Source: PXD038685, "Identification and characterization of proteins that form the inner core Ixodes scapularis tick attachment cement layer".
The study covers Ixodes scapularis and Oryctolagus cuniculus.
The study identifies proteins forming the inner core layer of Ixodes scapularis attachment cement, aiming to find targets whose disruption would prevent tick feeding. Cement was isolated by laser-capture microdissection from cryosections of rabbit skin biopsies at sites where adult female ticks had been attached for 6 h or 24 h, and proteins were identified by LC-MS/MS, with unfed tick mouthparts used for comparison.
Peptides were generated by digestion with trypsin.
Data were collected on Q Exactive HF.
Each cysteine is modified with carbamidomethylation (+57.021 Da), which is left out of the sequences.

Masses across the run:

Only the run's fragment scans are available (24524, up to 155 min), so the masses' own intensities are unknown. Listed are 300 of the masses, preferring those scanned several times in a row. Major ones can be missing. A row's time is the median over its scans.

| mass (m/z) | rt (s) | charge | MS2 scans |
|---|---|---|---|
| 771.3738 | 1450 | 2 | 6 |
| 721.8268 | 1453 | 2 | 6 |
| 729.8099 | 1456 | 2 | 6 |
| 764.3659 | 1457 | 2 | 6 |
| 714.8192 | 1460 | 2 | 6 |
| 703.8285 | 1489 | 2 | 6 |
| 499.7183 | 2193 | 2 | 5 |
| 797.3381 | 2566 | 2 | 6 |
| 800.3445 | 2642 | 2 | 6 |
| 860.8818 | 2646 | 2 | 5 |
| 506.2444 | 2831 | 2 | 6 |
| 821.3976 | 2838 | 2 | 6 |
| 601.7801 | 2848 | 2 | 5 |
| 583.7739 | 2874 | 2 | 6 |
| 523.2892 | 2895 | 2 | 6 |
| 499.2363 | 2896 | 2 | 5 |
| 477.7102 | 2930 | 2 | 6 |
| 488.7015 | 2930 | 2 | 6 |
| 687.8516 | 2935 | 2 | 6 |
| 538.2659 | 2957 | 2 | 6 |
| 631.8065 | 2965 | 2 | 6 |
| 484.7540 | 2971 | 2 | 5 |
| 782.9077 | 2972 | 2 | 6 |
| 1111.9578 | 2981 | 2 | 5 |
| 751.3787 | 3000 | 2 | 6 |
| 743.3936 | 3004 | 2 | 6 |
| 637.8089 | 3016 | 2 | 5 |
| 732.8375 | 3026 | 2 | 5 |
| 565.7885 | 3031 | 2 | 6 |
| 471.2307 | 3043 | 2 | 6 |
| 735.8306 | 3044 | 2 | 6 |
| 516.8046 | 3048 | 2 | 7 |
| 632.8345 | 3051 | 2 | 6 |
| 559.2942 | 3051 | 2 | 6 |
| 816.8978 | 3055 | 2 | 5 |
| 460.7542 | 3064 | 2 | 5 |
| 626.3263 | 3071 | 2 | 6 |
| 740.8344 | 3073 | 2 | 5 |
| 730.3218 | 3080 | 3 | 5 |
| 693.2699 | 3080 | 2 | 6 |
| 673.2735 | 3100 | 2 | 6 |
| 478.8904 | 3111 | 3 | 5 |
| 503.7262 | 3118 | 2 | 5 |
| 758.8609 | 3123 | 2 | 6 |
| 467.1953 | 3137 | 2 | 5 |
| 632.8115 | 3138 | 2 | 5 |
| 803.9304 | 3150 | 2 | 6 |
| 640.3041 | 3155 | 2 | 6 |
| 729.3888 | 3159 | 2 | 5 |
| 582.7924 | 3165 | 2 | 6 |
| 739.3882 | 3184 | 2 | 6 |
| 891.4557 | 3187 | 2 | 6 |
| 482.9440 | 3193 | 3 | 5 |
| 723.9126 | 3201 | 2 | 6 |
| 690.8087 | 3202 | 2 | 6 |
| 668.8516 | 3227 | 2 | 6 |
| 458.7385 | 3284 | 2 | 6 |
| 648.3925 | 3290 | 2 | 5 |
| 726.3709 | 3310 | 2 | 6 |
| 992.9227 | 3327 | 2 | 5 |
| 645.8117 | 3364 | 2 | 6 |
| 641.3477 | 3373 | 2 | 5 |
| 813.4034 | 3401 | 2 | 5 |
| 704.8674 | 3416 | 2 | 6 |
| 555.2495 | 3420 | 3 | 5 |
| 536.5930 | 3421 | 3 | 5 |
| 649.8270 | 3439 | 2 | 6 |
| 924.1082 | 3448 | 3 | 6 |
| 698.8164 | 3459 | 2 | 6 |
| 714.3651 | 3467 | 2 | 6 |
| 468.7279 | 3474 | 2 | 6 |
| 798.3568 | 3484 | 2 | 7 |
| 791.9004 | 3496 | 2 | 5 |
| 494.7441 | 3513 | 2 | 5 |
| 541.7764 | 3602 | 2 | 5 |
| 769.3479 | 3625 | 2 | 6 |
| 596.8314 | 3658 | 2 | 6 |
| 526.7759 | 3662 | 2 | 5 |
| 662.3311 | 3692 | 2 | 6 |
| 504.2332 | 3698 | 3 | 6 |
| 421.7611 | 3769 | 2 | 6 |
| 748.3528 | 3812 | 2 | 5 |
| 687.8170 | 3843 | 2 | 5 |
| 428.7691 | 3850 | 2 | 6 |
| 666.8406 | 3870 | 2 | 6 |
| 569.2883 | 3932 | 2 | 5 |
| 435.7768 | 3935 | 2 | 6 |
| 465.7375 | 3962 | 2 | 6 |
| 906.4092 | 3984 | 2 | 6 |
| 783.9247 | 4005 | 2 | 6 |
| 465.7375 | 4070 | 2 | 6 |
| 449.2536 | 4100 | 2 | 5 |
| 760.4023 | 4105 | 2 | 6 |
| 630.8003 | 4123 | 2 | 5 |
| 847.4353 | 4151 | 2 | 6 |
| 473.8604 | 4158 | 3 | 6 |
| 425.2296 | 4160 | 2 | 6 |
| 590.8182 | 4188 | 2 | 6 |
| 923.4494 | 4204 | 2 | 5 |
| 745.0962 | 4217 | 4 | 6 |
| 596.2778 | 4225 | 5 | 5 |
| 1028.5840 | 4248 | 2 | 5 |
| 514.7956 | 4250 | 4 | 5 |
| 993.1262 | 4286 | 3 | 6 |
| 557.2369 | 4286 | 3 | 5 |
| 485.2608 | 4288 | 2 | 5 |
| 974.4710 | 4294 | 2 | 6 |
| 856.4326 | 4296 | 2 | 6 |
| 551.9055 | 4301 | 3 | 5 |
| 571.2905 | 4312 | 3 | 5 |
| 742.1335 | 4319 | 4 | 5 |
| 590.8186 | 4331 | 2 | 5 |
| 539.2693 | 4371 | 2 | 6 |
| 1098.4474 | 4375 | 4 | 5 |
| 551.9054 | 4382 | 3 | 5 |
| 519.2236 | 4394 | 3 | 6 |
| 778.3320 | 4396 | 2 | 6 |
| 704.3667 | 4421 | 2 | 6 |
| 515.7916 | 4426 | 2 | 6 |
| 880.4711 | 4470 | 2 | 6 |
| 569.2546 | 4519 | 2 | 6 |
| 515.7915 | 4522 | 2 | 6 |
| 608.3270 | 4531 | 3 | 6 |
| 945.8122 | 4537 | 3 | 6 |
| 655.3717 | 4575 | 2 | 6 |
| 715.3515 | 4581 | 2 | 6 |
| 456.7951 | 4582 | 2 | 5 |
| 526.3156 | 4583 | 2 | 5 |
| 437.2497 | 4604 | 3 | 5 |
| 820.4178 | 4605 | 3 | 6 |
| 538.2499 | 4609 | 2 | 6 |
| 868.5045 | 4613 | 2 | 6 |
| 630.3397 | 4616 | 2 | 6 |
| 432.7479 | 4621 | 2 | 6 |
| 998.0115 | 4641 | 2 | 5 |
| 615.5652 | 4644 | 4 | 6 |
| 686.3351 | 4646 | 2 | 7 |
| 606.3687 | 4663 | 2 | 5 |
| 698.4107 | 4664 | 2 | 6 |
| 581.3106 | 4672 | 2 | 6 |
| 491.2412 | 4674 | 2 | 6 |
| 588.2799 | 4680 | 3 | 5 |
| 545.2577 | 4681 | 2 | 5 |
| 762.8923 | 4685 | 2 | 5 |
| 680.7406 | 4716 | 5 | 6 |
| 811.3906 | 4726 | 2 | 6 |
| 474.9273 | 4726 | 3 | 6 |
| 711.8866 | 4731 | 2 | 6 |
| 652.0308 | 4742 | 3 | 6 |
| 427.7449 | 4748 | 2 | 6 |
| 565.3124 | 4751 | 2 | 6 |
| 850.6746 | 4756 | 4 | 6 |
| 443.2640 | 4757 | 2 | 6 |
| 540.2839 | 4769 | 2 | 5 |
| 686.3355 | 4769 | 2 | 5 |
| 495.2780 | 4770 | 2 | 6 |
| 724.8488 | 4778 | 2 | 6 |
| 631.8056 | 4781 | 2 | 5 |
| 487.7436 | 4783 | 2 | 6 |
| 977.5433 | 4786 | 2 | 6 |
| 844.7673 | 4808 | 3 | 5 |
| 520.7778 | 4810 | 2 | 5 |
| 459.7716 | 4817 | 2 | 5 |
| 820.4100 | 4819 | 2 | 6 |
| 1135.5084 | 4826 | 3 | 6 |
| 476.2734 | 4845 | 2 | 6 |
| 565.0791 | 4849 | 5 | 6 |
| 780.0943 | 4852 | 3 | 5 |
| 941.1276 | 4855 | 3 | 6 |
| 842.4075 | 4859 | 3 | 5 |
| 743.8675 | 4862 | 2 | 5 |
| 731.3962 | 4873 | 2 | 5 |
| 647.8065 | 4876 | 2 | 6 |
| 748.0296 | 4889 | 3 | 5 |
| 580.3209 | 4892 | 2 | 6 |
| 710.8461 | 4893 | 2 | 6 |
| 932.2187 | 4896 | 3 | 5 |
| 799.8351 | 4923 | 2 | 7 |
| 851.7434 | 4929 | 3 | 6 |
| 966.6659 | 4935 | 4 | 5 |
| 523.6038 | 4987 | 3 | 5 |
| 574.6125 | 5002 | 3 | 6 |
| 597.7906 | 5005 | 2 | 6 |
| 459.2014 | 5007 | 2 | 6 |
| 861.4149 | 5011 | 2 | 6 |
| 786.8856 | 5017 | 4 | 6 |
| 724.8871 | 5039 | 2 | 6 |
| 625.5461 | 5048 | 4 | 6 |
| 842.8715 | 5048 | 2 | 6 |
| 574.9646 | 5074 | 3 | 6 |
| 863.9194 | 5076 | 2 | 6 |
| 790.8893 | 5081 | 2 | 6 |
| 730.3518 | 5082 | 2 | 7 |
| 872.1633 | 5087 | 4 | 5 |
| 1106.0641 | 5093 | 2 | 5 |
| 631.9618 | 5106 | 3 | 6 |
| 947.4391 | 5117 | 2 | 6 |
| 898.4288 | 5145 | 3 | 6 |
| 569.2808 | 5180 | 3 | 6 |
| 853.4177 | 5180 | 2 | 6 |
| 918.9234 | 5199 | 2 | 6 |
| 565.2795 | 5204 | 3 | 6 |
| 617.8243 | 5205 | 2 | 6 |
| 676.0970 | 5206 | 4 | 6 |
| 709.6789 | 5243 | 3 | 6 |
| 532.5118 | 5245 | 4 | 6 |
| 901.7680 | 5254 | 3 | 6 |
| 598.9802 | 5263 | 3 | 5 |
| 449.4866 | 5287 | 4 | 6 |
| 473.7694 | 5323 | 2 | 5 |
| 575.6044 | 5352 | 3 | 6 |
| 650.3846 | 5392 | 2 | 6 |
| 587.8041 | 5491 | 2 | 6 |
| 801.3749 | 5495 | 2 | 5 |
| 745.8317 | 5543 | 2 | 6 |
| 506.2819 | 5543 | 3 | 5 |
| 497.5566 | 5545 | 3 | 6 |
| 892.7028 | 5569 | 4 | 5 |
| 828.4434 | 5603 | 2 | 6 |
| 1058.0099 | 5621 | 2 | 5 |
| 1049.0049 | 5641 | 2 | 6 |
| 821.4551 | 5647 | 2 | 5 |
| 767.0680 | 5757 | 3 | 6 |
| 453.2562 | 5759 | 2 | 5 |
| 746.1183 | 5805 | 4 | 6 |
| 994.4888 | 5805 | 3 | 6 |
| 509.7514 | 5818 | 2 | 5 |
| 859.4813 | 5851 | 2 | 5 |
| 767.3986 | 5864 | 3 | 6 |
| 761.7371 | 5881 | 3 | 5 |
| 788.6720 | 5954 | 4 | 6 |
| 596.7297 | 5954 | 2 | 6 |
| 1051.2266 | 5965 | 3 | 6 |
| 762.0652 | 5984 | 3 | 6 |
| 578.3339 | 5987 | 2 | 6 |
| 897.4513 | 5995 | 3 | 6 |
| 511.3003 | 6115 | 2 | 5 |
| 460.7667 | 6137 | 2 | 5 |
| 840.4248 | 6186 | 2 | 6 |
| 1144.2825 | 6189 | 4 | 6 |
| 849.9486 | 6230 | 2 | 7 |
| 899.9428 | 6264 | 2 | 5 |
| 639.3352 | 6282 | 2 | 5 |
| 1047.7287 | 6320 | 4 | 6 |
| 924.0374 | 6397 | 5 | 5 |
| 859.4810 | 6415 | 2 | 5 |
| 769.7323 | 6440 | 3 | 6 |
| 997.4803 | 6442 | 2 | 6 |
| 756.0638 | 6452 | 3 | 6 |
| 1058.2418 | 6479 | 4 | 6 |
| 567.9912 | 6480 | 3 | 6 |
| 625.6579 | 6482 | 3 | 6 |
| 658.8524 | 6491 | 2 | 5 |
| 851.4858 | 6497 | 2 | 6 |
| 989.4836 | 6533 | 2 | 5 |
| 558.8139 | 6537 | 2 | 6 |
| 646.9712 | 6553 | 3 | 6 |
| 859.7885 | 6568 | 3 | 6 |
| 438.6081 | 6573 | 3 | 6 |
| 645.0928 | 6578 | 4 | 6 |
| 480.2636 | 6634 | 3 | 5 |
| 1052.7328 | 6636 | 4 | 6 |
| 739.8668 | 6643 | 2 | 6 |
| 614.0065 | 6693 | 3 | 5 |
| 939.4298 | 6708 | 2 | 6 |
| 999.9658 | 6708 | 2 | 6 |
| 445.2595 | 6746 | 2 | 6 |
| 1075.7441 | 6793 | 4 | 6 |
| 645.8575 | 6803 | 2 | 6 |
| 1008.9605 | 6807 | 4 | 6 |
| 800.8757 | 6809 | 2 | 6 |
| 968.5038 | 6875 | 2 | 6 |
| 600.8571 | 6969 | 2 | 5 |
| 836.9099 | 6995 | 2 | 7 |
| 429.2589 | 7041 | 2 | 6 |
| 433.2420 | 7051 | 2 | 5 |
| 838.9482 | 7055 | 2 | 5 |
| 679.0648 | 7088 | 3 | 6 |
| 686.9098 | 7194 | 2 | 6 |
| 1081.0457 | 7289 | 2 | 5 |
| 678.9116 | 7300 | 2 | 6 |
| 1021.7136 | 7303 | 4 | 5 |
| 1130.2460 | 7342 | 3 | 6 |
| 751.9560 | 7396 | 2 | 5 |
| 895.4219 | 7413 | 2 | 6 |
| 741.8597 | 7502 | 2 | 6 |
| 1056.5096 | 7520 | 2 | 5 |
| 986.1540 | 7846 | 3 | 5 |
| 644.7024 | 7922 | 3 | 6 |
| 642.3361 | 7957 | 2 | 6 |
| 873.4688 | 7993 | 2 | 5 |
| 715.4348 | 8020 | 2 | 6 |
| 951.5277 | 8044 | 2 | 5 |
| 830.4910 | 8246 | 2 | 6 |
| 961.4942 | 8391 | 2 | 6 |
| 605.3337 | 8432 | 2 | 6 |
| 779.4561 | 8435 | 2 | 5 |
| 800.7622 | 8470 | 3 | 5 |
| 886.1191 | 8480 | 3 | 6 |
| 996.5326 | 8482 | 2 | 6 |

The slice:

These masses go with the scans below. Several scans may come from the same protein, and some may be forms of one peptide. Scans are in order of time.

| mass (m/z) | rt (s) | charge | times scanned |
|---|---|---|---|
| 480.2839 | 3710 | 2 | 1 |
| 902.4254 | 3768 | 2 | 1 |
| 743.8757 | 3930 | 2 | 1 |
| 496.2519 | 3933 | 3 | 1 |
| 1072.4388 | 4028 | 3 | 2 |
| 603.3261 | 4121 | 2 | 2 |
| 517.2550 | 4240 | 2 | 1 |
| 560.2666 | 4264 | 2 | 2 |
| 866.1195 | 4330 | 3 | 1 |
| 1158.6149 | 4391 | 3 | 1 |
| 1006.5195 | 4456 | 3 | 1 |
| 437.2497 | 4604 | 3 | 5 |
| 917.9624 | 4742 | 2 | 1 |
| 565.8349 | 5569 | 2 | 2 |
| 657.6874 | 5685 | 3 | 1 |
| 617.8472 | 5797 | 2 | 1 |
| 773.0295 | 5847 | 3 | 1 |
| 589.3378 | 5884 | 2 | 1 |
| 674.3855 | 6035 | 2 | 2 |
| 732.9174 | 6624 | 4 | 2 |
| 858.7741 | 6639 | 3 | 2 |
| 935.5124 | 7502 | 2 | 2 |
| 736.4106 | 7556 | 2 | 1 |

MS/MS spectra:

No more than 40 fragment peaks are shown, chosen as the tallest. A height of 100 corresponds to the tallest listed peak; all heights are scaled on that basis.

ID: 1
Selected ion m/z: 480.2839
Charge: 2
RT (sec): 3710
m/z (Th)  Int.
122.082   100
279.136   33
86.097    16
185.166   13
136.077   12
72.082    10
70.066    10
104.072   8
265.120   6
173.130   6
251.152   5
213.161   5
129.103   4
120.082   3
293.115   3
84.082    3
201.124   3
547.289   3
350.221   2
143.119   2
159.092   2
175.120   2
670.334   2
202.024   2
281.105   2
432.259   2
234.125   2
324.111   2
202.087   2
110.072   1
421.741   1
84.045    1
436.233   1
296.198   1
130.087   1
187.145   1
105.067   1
Fragment matches:
432.26 → y3+
547.29 → y4+
213.16 → b2+
129.10 → y1-H2O+
130.09 → y1-NH3+
296.20 → b3-H2O+
185.17 → a2+
72.08 → imm(V)
84.05 → imm(E-H2O)
84.08 → imm(K-NH3)
86.10 → imm(L/I)
Possible peptides:
1. LVTVDERK (90%)

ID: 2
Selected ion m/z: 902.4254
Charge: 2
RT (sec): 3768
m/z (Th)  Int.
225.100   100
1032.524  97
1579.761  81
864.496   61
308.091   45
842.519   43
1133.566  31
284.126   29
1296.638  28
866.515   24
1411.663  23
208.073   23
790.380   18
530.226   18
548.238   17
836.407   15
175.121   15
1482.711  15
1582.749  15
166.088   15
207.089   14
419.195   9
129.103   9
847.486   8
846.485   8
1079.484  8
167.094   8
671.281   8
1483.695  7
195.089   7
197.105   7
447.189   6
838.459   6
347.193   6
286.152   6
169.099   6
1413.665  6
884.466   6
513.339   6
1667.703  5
Fragment matches:
175.12 → y1+
836.41 → y7+
1032.52 → y9+
1133.57 → y10+
1296.64 → y11+
1411.66 → y12+
1482.71 → y13+
1579.76 → y14+
790.38 → y14++
225.10 → b2+
671.28 → b6+
207.09 → b2-H2O+
197.11 → a2+
169.10 → internal PA
284.13 → internal PAD
447.19 → internal PADY
548.24 → internal PADYT
Possible peptides:
1. SHPADYTPVCTSELAR (99%)

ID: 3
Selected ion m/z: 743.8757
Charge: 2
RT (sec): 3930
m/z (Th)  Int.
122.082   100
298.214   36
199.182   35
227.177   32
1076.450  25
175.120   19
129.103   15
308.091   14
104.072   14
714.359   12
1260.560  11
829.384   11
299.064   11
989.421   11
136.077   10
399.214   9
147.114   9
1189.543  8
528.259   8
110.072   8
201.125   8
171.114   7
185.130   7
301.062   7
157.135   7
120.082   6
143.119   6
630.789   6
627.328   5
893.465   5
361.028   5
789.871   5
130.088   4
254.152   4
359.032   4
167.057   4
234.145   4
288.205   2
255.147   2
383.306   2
Fragment matches:
175.12 → y1+
399.21 → y3+
528.26 → y4+
627.33 → y5+
714.36 → y6+
829.38 → y7+
989.42 → y8+
1076.45 → y9+
1189.54 → y10+
1260.56 → y11+
630.79 → y11++
227.18 → b2+
298.21 → b3+
199.18 → a2+
157.14 → internal IA-CO
185.13 → internal IA
201.13 → internal LS
110.07 → imm(H)
Possible peptides:
1. LIALSCDSVESHR (99%)

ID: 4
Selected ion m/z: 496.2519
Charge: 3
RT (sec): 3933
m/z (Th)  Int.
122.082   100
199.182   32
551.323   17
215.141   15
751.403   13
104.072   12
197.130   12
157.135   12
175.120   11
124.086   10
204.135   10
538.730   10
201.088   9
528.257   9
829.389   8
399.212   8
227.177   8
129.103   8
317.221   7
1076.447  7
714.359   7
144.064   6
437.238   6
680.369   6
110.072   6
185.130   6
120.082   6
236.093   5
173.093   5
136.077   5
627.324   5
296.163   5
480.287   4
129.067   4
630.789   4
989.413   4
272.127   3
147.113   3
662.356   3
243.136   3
The same neutral mass as scan 3, in a different charge state and at about the same time. The peaks in common include scan 3's y3+, y4+, y5+, y6+, y7+, y8+, y9+ and y11++.
Fragment matches:
175.12 → y1+
399.21 → y3+
528.26 → y4+
627.32 → y5+
714.36 → y6+
829.39 → y7+
989.41 → y8+
1076.45 → y9+
538.73 → y9++
630.79 → y11++
227.18 → b2+
199.18 → a2+
110.07 → imm(H)
Possible peptides:
1. LIALSCDSVESHR (99%)

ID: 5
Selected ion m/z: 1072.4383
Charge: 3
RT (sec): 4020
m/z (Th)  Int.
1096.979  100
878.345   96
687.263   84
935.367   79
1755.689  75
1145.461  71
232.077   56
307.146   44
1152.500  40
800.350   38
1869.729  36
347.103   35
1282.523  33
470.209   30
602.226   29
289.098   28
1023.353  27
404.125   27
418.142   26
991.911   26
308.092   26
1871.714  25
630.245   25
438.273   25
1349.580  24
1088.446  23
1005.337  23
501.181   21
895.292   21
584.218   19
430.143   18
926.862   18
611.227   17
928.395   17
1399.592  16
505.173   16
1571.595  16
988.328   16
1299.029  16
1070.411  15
Fragment matches:
307.15 → y2+
470.21 → y3+
630.25 → y4+
687.26 → y5+
800.35 → y6+
928.40 → y7+
1088.45 → y8+
1145.46 → y9+
1282.52 → y10+
1571.60 → y12+
1755.69 → y14+
878.35 → y14++
1869.73 → y15+
935.37 → y15++
991.91 → y16++
1096.98 → y18++
1399.59 → y23++
232.08 → b2+
289.10 → b3+
418.14 → b4+
895.29 → b8+
1023.35 → b9+
926.86 → y15-NH3++
1152.50 → y19-NH3++
501.18 → b5-H2O+
602.23 → b6-H2O+
1005.34 → b9-H2O+
347.10 → internal CGE
404.13 → internal CDQ
438.27 → internal PIIN
505.17 → internal TCDQ
611.23 → internal PSCEH
Possible peptides:
1. ACGETTCDQPIINPSCEHGCQLGCYCK (99%)

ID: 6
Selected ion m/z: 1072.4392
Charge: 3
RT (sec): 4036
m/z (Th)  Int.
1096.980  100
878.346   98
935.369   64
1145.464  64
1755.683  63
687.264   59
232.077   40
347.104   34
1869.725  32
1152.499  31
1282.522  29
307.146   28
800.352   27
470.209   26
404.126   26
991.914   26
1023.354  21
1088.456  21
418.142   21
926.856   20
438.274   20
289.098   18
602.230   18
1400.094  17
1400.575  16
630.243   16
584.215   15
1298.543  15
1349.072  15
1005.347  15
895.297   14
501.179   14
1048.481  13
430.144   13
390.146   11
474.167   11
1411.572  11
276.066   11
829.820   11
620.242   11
Same precursor as scan 5 and at about the same time. Recurring here: scan 5's y9+, y10+, y14+, y14++, y15+, y15++, y16++ and y18++.
Fragment matches:
307.15 → y2+
470.21 → y3+
630.24 → y4+
687.26 → y5+
800.35 → y6+
1145.46 → y9+
1282.52 → y10+
1411.57 → y11+
829.82 → y13++
1755.68 → y14+
878.35 → y14++
1869.73 → y15+
935.37 → y15++
991.91 → y16++
1096.98 → y18++
1298.54 → y21++
1349.07 → y22++
232.08 → b2+
289.10 → b3+
418.14 → b4+
620.24 → b6+
895.30 → b8+
1023.35 → b9+
926.86 → y15-NH3++
1088.46 → y18-NH3++
1152.50 → y19-NH3++
501.18 → b5-H2O+
602.23 → b6-H2O+
1005.35 → b9-H2O+
390.15 → a4+
276.07 → internal CD
347.10 → internal CGE
404.13 → internal CDQ
438.27 → internal PIIN
474.17 → internal PSCE
Possible peptides:
1. ACGETTCDQPIINPSCEHGCQLGCYCK (99%)

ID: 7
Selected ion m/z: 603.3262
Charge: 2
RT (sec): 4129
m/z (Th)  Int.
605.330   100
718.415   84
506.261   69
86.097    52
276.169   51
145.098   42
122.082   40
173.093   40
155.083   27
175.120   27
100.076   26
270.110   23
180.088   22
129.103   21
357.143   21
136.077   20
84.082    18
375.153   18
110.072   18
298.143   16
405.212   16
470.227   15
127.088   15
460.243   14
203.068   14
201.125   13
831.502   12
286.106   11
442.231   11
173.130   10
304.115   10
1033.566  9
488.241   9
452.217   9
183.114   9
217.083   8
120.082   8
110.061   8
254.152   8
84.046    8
Fragment matches:
175.12 → y1+
276.17 → y2+
405.21 → y3+
506.26 → y4+
605.33 → y5+
718.42 → y6+
831.50 → y7+
1033.57 → y9+
173.09 → b2+
375.15 → b4+
488.24 → b5+
155.08 → b2-H2O+
270.11 → b3-H2O+
357.14 → b4-H2O+
470.23 → b5-H2O+
145.10 → a2+
460.24 → a5+
173.13 → internal SL-CO
183.11 → internal SL-H2O
201.13 → internal SL
203.07 → internal DS
217.08 → internal TD
286.11 → internal TDS-H2O
304.12 → internal TDS
84.05 → imm(E-H2O)
86.10 → imm(L/I)
Possible peptides:
1. ATDSLLVTETR (99%)

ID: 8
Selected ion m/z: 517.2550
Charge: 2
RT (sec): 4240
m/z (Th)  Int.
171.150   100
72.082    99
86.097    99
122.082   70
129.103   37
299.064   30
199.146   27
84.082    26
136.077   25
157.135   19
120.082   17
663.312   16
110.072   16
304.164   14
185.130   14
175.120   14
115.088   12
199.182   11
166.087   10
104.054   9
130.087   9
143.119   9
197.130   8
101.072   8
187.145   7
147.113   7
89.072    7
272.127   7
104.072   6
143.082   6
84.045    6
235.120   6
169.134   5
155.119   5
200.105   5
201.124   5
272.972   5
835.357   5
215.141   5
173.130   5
Fragment matches:
175.12 → y1+
304.16 → y2+
663.31 → y5+
835.36 → y7+
199.15 → b2+
171.15 → a2+
272.13 → internal VGD
72.08 → imm(V)
84.05 → imm(E-H2O)
120.08 → imm(F)
Possible peptides:
1. VVGDPFDER (99%)

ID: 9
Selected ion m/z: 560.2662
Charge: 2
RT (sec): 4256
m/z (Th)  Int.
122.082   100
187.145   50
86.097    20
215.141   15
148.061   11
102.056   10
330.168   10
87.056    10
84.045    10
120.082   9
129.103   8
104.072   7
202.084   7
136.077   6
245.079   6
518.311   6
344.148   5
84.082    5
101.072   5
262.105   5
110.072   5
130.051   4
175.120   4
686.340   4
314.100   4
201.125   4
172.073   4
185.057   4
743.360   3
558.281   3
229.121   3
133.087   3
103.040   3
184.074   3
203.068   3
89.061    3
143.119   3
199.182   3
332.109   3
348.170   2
Fragment matches:
148.06 → y1+
262.11 → y2+
215.14 → b2+
330.17 → b3+
558.28 → b5+
130.05 → y1-H2O+
245.08 → y2-NH3+
332.11 → y3-NH3+
187.15 → a2+
344.15 → internal DLD
84.05 → imm(E-H2O)
86.10 → imm(L/I)
87.06 → imm(N)
102.06 → imm(E)
Possible peptides:
1. TLDLDVNSNE (99%)

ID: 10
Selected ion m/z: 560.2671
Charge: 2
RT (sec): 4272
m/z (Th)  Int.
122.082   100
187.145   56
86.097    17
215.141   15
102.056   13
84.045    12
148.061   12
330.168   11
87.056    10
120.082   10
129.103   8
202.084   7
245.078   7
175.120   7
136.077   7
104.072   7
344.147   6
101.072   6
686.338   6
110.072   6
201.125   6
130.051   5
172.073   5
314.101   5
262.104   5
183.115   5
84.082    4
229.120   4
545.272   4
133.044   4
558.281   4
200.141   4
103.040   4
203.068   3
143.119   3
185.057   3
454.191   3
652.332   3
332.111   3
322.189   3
Same precursor as scan 9 and at about the same time. The peaks in common include that scan's b2+, b3+, b5+, y1+ and y2+.
Fragment matches:
148.06 → y1+
262.10 → y2+
215.14 → b2+
330.17 → b3+
558.28 → b5+
130.05 → y1-H2O+
245.08 → y2-NH3+
332.11 → y3-NH3+
187.15 → a2+
344.15 → internal DLD
84.05 → imm(E-H2O)
86.10 → imm(L/I)
87.06 → imm(N)
102.06 → imm(E)
Possible peptides:
1. TLDLDVNSNE (99%)

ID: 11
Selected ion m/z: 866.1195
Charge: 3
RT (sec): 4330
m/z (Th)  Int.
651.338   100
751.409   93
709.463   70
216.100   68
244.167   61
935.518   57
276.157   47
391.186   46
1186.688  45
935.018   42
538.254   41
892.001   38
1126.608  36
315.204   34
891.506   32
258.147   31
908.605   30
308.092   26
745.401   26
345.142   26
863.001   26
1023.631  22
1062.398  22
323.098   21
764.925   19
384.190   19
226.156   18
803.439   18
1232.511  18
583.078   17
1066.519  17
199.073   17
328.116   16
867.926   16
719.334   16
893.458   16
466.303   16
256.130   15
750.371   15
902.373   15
Fragment matches:
244.17 → y2+
315.20 → y3+
709.46 → y7+
908.61 → y9+
1023.63 → y10+
1186.69 → y11+
764.93 → y15++
863.00 → y17++
891.51 → y18++
935.02 → y19++
1126.61 → y23++
751.41 → y23+++
216.10 → b2+
345.14 → b3+
226.16 → y2-H2O+
199.07 → b2-NH3+
328.12 → b3-NH3+
256.13 → internal PGT
384.19 → internal PGTQ
466.30 → internal PVVVA
892.00 → y18++ iso1
935.52 → y19++ iso1
Possible peptides:
1. TNEPGTQSGPVGDAVYDAKPVVVAPK (90%)

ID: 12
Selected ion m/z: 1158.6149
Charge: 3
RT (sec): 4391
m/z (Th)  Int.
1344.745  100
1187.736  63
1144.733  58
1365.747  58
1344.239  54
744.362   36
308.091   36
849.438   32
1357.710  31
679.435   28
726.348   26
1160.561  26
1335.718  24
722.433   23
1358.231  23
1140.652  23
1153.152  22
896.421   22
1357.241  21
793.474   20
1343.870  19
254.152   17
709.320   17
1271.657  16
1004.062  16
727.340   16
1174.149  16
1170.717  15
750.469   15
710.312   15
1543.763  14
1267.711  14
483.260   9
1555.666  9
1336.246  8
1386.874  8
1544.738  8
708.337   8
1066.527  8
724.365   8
Fragment matches:
722.43 → y6+
793.47 → y7+
1187.74 → y11+
1386.87 → y13+
1004.06 → y19++
1174.15 → y23++
1365.75 → y27++
744.36 → b7+
1170.72 → y11-NH3+
1357.24 → y27-NH3++
254.15 → b3-H2O+
483.26 → b5-H2O+
726.35 → b7-H2O+
727.34 → b7-NH3+
Possible peptides:
1. ASIQTNEPGTQSGPVGDAVYDAKPVVVAPK[Carbamyl]AHVK (25%)
2. ASIQTNEPGTQSGPVGDAVYDAK[Carbamyl]PVVVAPKAHVK (5%)
Positional isomers that this scan does not fully resolve.

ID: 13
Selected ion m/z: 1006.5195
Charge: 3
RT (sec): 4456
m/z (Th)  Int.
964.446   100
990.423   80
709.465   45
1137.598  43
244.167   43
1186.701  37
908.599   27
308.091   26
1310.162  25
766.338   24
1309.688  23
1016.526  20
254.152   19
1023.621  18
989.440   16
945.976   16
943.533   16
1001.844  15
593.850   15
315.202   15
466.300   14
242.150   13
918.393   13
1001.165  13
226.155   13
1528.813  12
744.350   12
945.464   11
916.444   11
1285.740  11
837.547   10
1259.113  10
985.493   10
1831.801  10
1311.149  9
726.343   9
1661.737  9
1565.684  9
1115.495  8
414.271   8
Fragment matches:
244.17 → y2+
315.20 → y3+
414.27 → y4+
709.47 → y7+
837.55 → y8+
908.60 → y9+
1023.62 → y10+
1186.70 → y11+
593.85 → y11++
1285.74 → y12+
1528.81 → y15+
1259.11 → y25++
766.34 → b7+
1661.74 → b17+
226.16 → y2-H2O+
254.15 → b3-H2O+
466.30 → internal PVVVA
Possible peptides:
1. ASIQTNEPGTQSGPVGDAVYDAKPVVVAPK with a sodium ion in place of a proton (+21.982 Da) (unlocalised) (40%)

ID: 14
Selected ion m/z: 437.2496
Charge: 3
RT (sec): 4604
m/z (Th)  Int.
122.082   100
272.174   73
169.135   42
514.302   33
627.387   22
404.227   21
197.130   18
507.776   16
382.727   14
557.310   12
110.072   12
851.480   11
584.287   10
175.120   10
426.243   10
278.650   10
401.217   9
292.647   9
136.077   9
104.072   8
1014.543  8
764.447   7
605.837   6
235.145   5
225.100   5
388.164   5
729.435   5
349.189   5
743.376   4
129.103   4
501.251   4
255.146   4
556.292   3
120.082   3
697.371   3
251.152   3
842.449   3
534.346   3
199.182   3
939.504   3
Fragment matches:
175.12 → y1+
404.23 → y3+
557.31 → y10++
605.84 → y11++
197.13 → b2+
169.14 → a2+
Possible peptides:
1. VPQPVQVGTQTR (35%)
2. PVVFALSNPTHK (5%)
The fragments do not clearly separate these candidates.

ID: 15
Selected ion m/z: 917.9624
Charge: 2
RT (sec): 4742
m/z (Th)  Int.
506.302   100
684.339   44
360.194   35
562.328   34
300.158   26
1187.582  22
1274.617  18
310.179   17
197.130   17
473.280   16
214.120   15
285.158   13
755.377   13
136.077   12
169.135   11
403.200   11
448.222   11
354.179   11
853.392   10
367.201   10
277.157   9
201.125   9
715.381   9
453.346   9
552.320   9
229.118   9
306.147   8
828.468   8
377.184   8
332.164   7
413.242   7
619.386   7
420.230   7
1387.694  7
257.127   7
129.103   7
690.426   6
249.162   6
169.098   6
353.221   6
Fragment matches:
367.20 → y3+
684.34 → y6+
755.38 → y7+
1187.58 → y11+
1274.62 → y12+
1387.69 → y13+
214.12 → b3+
285.16 → b4+
448.22 → b5+
129.10 → y1-H2O+
420.23 → a5+
306.15 → internal AAY
377.18 → internal AAAY
403.20 → internal YAAP
136.08 → imm(Y)
Possible peptides:
1. AAAAYLSPTYAAPGYYGK (90%)

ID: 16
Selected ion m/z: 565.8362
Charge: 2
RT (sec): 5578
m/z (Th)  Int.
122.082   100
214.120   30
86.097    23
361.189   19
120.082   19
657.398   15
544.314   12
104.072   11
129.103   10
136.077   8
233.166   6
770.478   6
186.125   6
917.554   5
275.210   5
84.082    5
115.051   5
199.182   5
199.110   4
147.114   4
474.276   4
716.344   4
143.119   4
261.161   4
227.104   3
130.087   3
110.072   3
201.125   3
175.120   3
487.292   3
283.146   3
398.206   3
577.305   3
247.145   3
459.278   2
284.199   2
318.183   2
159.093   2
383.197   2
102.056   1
Fragment matches:
147.11 → y1+
275.21 → y2+
487.29 → y4+
544.31 → y5+
657.40 → y6+
770.48 → y7+
917.55 → y8+
459.28 → y8++
115.05 → b1+
214.12 → b2+
361.19 → b3+
474.28 → b4+
129.10 → y1-H2O+
130.09 → y1-NH3+
186.13 → a2+
233.17 → internal FI-CO
247.15 → internal VF
261.16 → internal FI
284.20 → internal IIG
383.20 → internal IGPD
398.21 → internal GPDK
84.08 → imm(K-NH3)
86.10 → imm(L/I)
120.08 → imm(F)
Possible peptides:
1. [Carbamyl]-AVFIIGPDKK (90%)

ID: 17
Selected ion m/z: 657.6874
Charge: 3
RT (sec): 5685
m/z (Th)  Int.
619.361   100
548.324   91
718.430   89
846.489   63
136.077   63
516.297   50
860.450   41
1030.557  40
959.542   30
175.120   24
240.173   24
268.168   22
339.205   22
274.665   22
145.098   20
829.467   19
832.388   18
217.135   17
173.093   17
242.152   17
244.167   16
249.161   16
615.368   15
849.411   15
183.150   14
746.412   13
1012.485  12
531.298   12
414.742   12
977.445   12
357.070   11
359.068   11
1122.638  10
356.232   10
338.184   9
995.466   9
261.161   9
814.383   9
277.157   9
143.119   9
Fragment matches:
244.17 → y2+
268.17 → b3+
143.12 → a2+
240.17 → a3+
136.08 → imm(Y)
Possible peptides:
1. IGPFATPEYIHYAPGLPK (45%)
2. GDSLSIVVENEGRINRGR (15%)
The fragments do not clearly separate these candidates.

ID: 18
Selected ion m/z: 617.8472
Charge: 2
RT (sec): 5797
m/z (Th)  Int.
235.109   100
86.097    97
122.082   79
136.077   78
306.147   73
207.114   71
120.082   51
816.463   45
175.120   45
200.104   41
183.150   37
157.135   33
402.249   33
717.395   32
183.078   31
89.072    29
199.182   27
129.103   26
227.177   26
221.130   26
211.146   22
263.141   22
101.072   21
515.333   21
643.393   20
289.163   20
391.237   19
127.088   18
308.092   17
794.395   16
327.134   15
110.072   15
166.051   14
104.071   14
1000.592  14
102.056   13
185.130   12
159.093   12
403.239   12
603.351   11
Fragment matches:
175.12 → y1+
603.35 → y5+
717.40 → y6+
816.46 → y7+
1000.59 → y9+
235.11 → b2+
306.15 → b3+
207.11 → a2+
157.14 → internal AI-CO
185.13 → internal AI
199.18 → internal LL-CO
227.18 → internal LL
86.10 → imm(L/I)
136.08 → imm(Y)
Possible peptides:
1. YAAIVNSLLDR (99%)

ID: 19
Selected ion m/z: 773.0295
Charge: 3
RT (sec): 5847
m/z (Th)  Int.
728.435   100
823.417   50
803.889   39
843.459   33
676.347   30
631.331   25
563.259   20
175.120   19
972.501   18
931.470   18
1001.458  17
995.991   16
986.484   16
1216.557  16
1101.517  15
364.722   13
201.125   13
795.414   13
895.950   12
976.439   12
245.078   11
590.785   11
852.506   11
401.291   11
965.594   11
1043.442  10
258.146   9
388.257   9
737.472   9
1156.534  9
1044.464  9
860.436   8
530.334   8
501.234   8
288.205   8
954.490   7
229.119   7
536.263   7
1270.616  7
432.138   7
Fragment matches:
175.12 → y1+
288.21 → y2+
401.29 → y3+
530.33 → y4+
728.44 → y6+
364.72 → y6++
843.46 → y7+
972.50 → y8+
563.26 → b4+
676.35 → b5+
823.42 → b6+
986.48 → b7+
1101.52 → b8+
954.49 → y8-H2O+
245.08 → internal DE
Possible peptides:
1. NRYELFYDDEEDPTELLR (99%)

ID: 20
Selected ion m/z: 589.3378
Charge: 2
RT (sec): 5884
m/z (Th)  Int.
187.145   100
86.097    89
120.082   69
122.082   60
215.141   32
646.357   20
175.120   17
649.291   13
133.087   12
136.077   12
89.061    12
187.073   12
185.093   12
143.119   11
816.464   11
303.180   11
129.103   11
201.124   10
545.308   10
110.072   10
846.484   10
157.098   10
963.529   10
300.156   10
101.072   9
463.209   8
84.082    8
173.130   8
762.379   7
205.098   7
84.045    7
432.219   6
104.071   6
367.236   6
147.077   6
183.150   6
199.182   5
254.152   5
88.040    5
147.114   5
Fragment matches:
175.12 → y1+
303.18 → y2+
432.22 → y3+
545.31 → y4+
646.36 → y5+
816.46 → y7+
963.53 → y8+
215.14 → b2+
187.15 → a2+
205.10 → internal FG
84.05 → imm(E-H2O)
86.10 → imm(L/I)
101.07 → imm(Q)
120.08 → imm(F)
Possible peptides:
1. TLFGLTLEQR (99%)
Likely also present: EGLLLWCQR [z=2] - b2+ 187.07, b3+ 300.16, y3+ 463.21, y4+ 649.29, y5+ 762.38

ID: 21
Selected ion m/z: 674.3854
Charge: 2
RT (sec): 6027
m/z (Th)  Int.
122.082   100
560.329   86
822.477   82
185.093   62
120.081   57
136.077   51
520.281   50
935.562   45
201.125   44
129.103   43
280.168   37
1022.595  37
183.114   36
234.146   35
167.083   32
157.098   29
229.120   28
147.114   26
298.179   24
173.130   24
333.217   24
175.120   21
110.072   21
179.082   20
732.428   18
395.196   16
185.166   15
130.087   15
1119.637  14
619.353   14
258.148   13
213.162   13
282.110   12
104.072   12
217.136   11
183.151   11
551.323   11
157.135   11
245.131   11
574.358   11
Fragment matches:
147.11 → y1+
234.15 → y2+
333.22 → y3+
574.36 → y5+
822.48 → y7+
935.56 → y8+
1022.60 → y9+
560.33 → y10++
229.12 → b2+
129.10 → y1-H2O+
130.09 → y1-NH3+
551.32 → y10-H2O++
395.20 → b4-H2O+
201.13 → a2+
298.18 → a3+
157.10 → internal PS-CO
167.08 → internal PS-H2O
185.09 → internal PS
185.17 → internal IV-CO
213.16 → internal IV
120.08 → imm(F)
Possible peptides:
1. IDPSLFTQIVSK (99%)

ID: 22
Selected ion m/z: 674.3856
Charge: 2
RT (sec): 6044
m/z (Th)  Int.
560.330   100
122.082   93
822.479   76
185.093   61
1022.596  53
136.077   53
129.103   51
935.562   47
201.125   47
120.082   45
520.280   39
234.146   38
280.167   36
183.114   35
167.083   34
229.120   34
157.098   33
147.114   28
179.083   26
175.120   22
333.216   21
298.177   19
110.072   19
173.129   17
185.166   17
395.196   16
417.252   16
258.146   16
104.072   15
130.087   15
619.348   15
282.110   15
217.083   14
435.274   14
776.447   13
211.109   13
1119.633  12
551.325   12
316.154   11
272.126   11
Same precursor as scan 21 and at about the same time. Shared peaks include scan 21's b2+, y1+, y2+, y3+, y7+, y8+, y9+ and y10++.
Fragment matches:
147.11 → y1+
234.15 → y2+
333.22 → y3+
822.48 → y7+
935.56 → y8+
1022.60 → y9+
560.33 → y10++
229.12 → b2+
129.10 → y1-H2O+
130.09 → y1-NH3+
551.33 → y10-H2O++
211.11 → b2-H2O+
395.20 → b4-H2O+
201.13 → a2+
298.18 → a3+
157.10 → internal PS-CO
167.08 → internal PS-H2O
185.09 → internal PS
120.08 → imm(F)
Possible peptides:
1. IDPSLFTQIVSK (99%)

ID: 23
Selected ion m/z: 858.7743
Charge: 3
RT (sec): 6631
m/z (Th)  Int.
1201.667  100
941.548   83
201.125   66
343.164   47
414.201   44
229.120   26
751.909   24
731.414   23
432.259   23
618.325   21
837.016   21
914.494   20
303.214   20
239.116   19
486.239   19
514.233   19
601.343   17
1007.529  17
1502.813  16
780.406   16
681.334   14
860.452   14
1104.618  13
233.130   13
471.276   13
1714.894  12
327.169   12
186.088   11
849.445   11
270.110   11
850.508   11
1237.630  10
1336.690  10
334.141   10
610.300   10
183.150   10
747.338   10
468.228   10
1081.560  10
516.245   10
Fragment matches:
303.21 → y2+
432.26 → y3+
618.33 → y5+
731.41 → y6+
941.55 → y8+
471.28 → y8++
1104.62 → y9+
1201.67 → y10+
601.34 → y10++
1502.81 → y13+
751.91 → y13++
1714.89 → y15+
914.49 → y16++
1007.53 → y18++
229.12 → b2+
343.16 → b3+
414.20 → b4+
747.34 → b7+
849.45 → y15-NH3++
201.13 → a2+
186.09 → internal NA
270.11 → internal PDG
334.14 → internal FGE
514.23 → internal PDGPF
Possible peptides:
1. DINAFGELPDGPFPYPIIADEKR (99%)

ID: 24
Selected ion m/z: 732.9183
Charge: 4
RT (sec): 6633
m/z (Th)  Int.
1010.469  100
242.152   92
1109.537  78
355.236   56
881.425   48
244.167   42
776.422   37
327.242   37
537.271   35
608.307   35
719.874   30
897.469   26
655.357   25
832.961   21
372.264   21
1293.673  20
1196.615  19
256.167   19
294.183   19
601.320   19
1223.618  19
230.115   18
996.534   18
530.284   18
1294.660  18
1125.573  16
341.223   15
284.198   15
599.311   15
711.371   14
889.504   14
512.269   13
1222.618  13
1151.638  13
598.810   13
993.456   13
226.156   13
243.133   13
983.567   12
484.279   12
Fragment matches:
776.42 → y14++
832.96 → y15++
889.50 → y16++
1151.64 → b11+
Possible peptides:
1. QNILSLPLGSQIIAVPVNSSLSWHINK (60%)
Likely also present: VAALVECIANEFK [z=2] - b3+ 242.15, y2+ 294.18, b4+ 355.24, y4+ 537.27, y5+ 608.31, y10+ 1222.62

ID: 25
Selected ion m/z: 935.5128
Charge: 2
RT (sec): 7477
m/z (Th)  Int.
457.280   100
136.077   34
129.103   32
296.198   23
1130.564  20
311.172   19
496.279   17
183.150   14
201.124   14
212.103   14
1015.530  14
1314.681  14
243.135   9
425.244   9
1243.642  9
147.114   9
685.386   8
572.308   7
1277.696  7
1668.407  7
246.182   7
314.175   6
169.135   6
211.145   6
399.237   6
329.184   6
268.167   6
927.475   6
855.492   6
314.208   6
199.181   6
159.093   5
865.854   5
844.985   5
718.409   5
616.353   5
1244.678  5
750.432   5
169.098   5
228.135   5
Fragment matches:
147.11 → y1+
246.18 → y2+
457.28 → y4+
572.31 → y5+
685.39 → y6+
1130.56 → y10+
1243.64 → y11+
1314.68 → y12+
201.12 → b2+
314.21 → b3+
855.49 → b8+
1015.53 → b9+
129.10 → y1-H2O+
296.20 → b3-H2O+
212.10 → internal PN
243.14 → internal LE
311.17 → internal PNV
314.18 → internal LEA
Possible peptides:
1. LSLLEAIDCGLLDPNVK (99%)

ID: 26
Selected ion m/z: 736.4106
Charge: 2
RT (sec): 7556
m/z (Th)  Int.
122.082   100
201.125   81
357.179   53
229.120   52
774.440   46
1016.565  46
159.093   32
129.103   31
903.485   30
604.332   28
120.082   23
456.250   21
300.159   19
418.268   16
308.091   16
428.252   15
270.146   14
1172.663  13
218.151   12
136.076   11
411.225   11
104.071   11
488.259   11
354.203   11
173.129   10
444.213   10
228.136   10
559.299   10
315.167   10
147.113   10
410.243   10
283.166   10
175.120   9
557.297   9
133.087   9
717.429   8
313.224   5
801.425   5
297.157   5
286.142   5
Fragment matches:
147.11 → y1+
218.15 → y2+
418.27 → y4+
604.33 → y6+
774.44 → y8+
903.49 → y9+
1016.57 → y10+
1172.66 → y12+
229.12 → b2+
300.16 → b3+
357.18 → b4+
456.25 → b5+
129.10 → y1-H2O+
313.22 → y3-H2O+
201.13 → a2+
428.25 → a5+
228.14 → internal AGV
Possible peptides:
1. DLAGVLEGLGESLAK (99%)

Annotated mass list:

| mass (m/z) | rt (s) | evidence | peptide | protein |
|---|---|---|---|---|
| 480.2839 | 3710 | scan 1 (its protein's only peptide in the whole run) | LVTVDERK | Putative swi-snf chromatin remodeling complex snf5 subunit (A0A4D5RYR2) (rests on one peptide) |
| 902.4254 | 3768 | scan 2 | SHPADYTPVCTSELAR | Putative glutathione peroxidase (A0A4D5RFW4) |
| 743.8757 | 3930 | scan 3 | LIALSCDSVESHR | Putative glutathione peroxidase (A0A4D5RFW4) |
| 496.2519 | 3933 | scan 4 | LIALSCDSVESHR | Putative glutathione peroxidase (A0A4D5RFW4) |
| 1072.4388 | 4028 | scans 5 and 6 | ACGETTCDQPIINPSCEHGCQLGCYCK | Secreted protein, putative (B7QA05) |
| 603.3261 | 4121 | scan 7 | ATDSLLVTETR | Putative glutathione peroxidase (A0A4D5RFW4) |
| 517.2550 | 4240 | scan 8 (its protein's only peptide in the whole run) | VVGDPFDER | aldehyde dehydrogenase (NAD(+)) (A0A4D5RSC8) (rests on one peptide) |
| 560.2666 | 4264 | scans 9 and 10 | TLDLDVNSNE | Secreted protein, putative (B7QA05) |
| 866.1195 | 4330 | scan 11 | TNEPGTQSGPVGDAVYDAKPVVVAPK | Cuticle protein, putative (B7P5Q5) |
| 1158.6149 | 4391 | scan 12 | ASIQTNEPGTQSGPVGDAVYDAKPVVVAPK[Carbamyl]AHVK (only a guess) | Cuticle protein, putative (B7P5Q5), if the peptide is right |
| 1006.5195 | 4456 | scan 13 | ASIQTNEPGTQSGPVGDAVYDAKPVVVAPK plus a sodium ion in place of a proton (+21.982 Da), site not determined (only a guess) | Cuticle protein, putative (B7P5Q5), if the peptide is right |
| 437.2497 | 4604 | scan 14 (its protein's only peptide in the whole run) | VPQPVQVGTQTR (only a guess) | Uncharacterized protein (B7QG75), if the peptide is right (rests on one peptide) |
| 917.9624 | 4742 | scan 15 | AAAAYLSPTYAAPGYYGK | Cuticle protein, putative (B7P5Q5) |
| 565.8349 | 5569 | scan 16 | [Carbamyl]-AVFIIGPDKK | Putative glutathione peroxidase (A0A4D5RFW4) |
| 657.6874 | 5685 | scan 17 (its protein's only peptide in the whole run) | IGPFATPEYIHYAPGLPK (only a guess) | Acetyl-coenzyme A synthetase (A0A4D5RCJ3), if the peptide is right (rests on one peptide) |
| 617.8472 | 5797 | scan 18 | YAAIVNSLLDR | Putative dystonin gas growth-arrest-specific protein (A0A4D5S074) |
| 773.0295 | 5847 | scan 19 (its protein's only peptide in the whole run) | NRYELFYDDEEDPTELLR | Vasa intronic protein, putative (B7P3Q5) (rests on one peptide) |
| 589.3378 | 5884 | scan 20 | TLFGLTLEQR | Bifunctional purine biosynthesis protein ATIC (A0A4D5RLY8) |
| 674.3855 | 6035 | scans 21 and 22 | IDPSLFTQIVSK | Bifunctional purine biosynthesis protein ATIC (A0A4D5RLY8) |
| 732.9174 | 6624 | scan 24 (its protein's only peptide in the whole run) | QNILSLPLGSQIIAVPVNSSLSWHINK (uncertain) | CACHD1, if the peptide is right (rests on one peptide) |
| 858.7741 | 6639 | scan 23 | DINAFGELPDGPFPYPIIADEKR | Putative glutathione peroxidase (A0A4D5RFW4) |
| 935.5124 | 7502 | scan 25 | LSLLEAIDCGLLDPNVK | Putative dystonin gas growth-arrest-specific protein (A0A4D5S074) |
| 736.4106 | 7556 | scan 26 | DLAGVLEGLGESLAK | Putative dystonin gas growth-arrest-specific protein (A0A4D5S074) |

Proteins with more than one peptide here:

- Scans 2, 3, 4, 7, 16 and 23: 5 peptides of Putative glutathione peroxidase (A0A4D5RFW4). These scans cover residues 37-52, 67-79, 84-106, 131-140 and 161-171 of its 244 residues.
- Scans 5, 6, 9 and 10: 2 peptides of Secreted protein, putative (8038125, B7QA05). These scans cover residues 48-74 and 99-108 of its 108 residues.
- Scans 11 and 15: 2 peptides of Cuticle protein, putative (IscW_ISCW016310, B7P5Q5). These scans cover residues 122-147 and 152-169 of its 170 residues. Scans 12 and 13 may belong here too.
- Scans 18, 25 and 26: 3 peptides of Putative dystonin gas growth-arrest-specific protein (A0A4D5S074). These scans cover residues 783-793, 1325-1339 and 1755-1771 of its 3210 residues.
- Scans 20, 21 and 22: 2 peptides of Bifunctional purine biosynthesis protein ATIC (A0A4D5RLY8). These scans cover residues 381-390 and 396-407 of its 593 residues.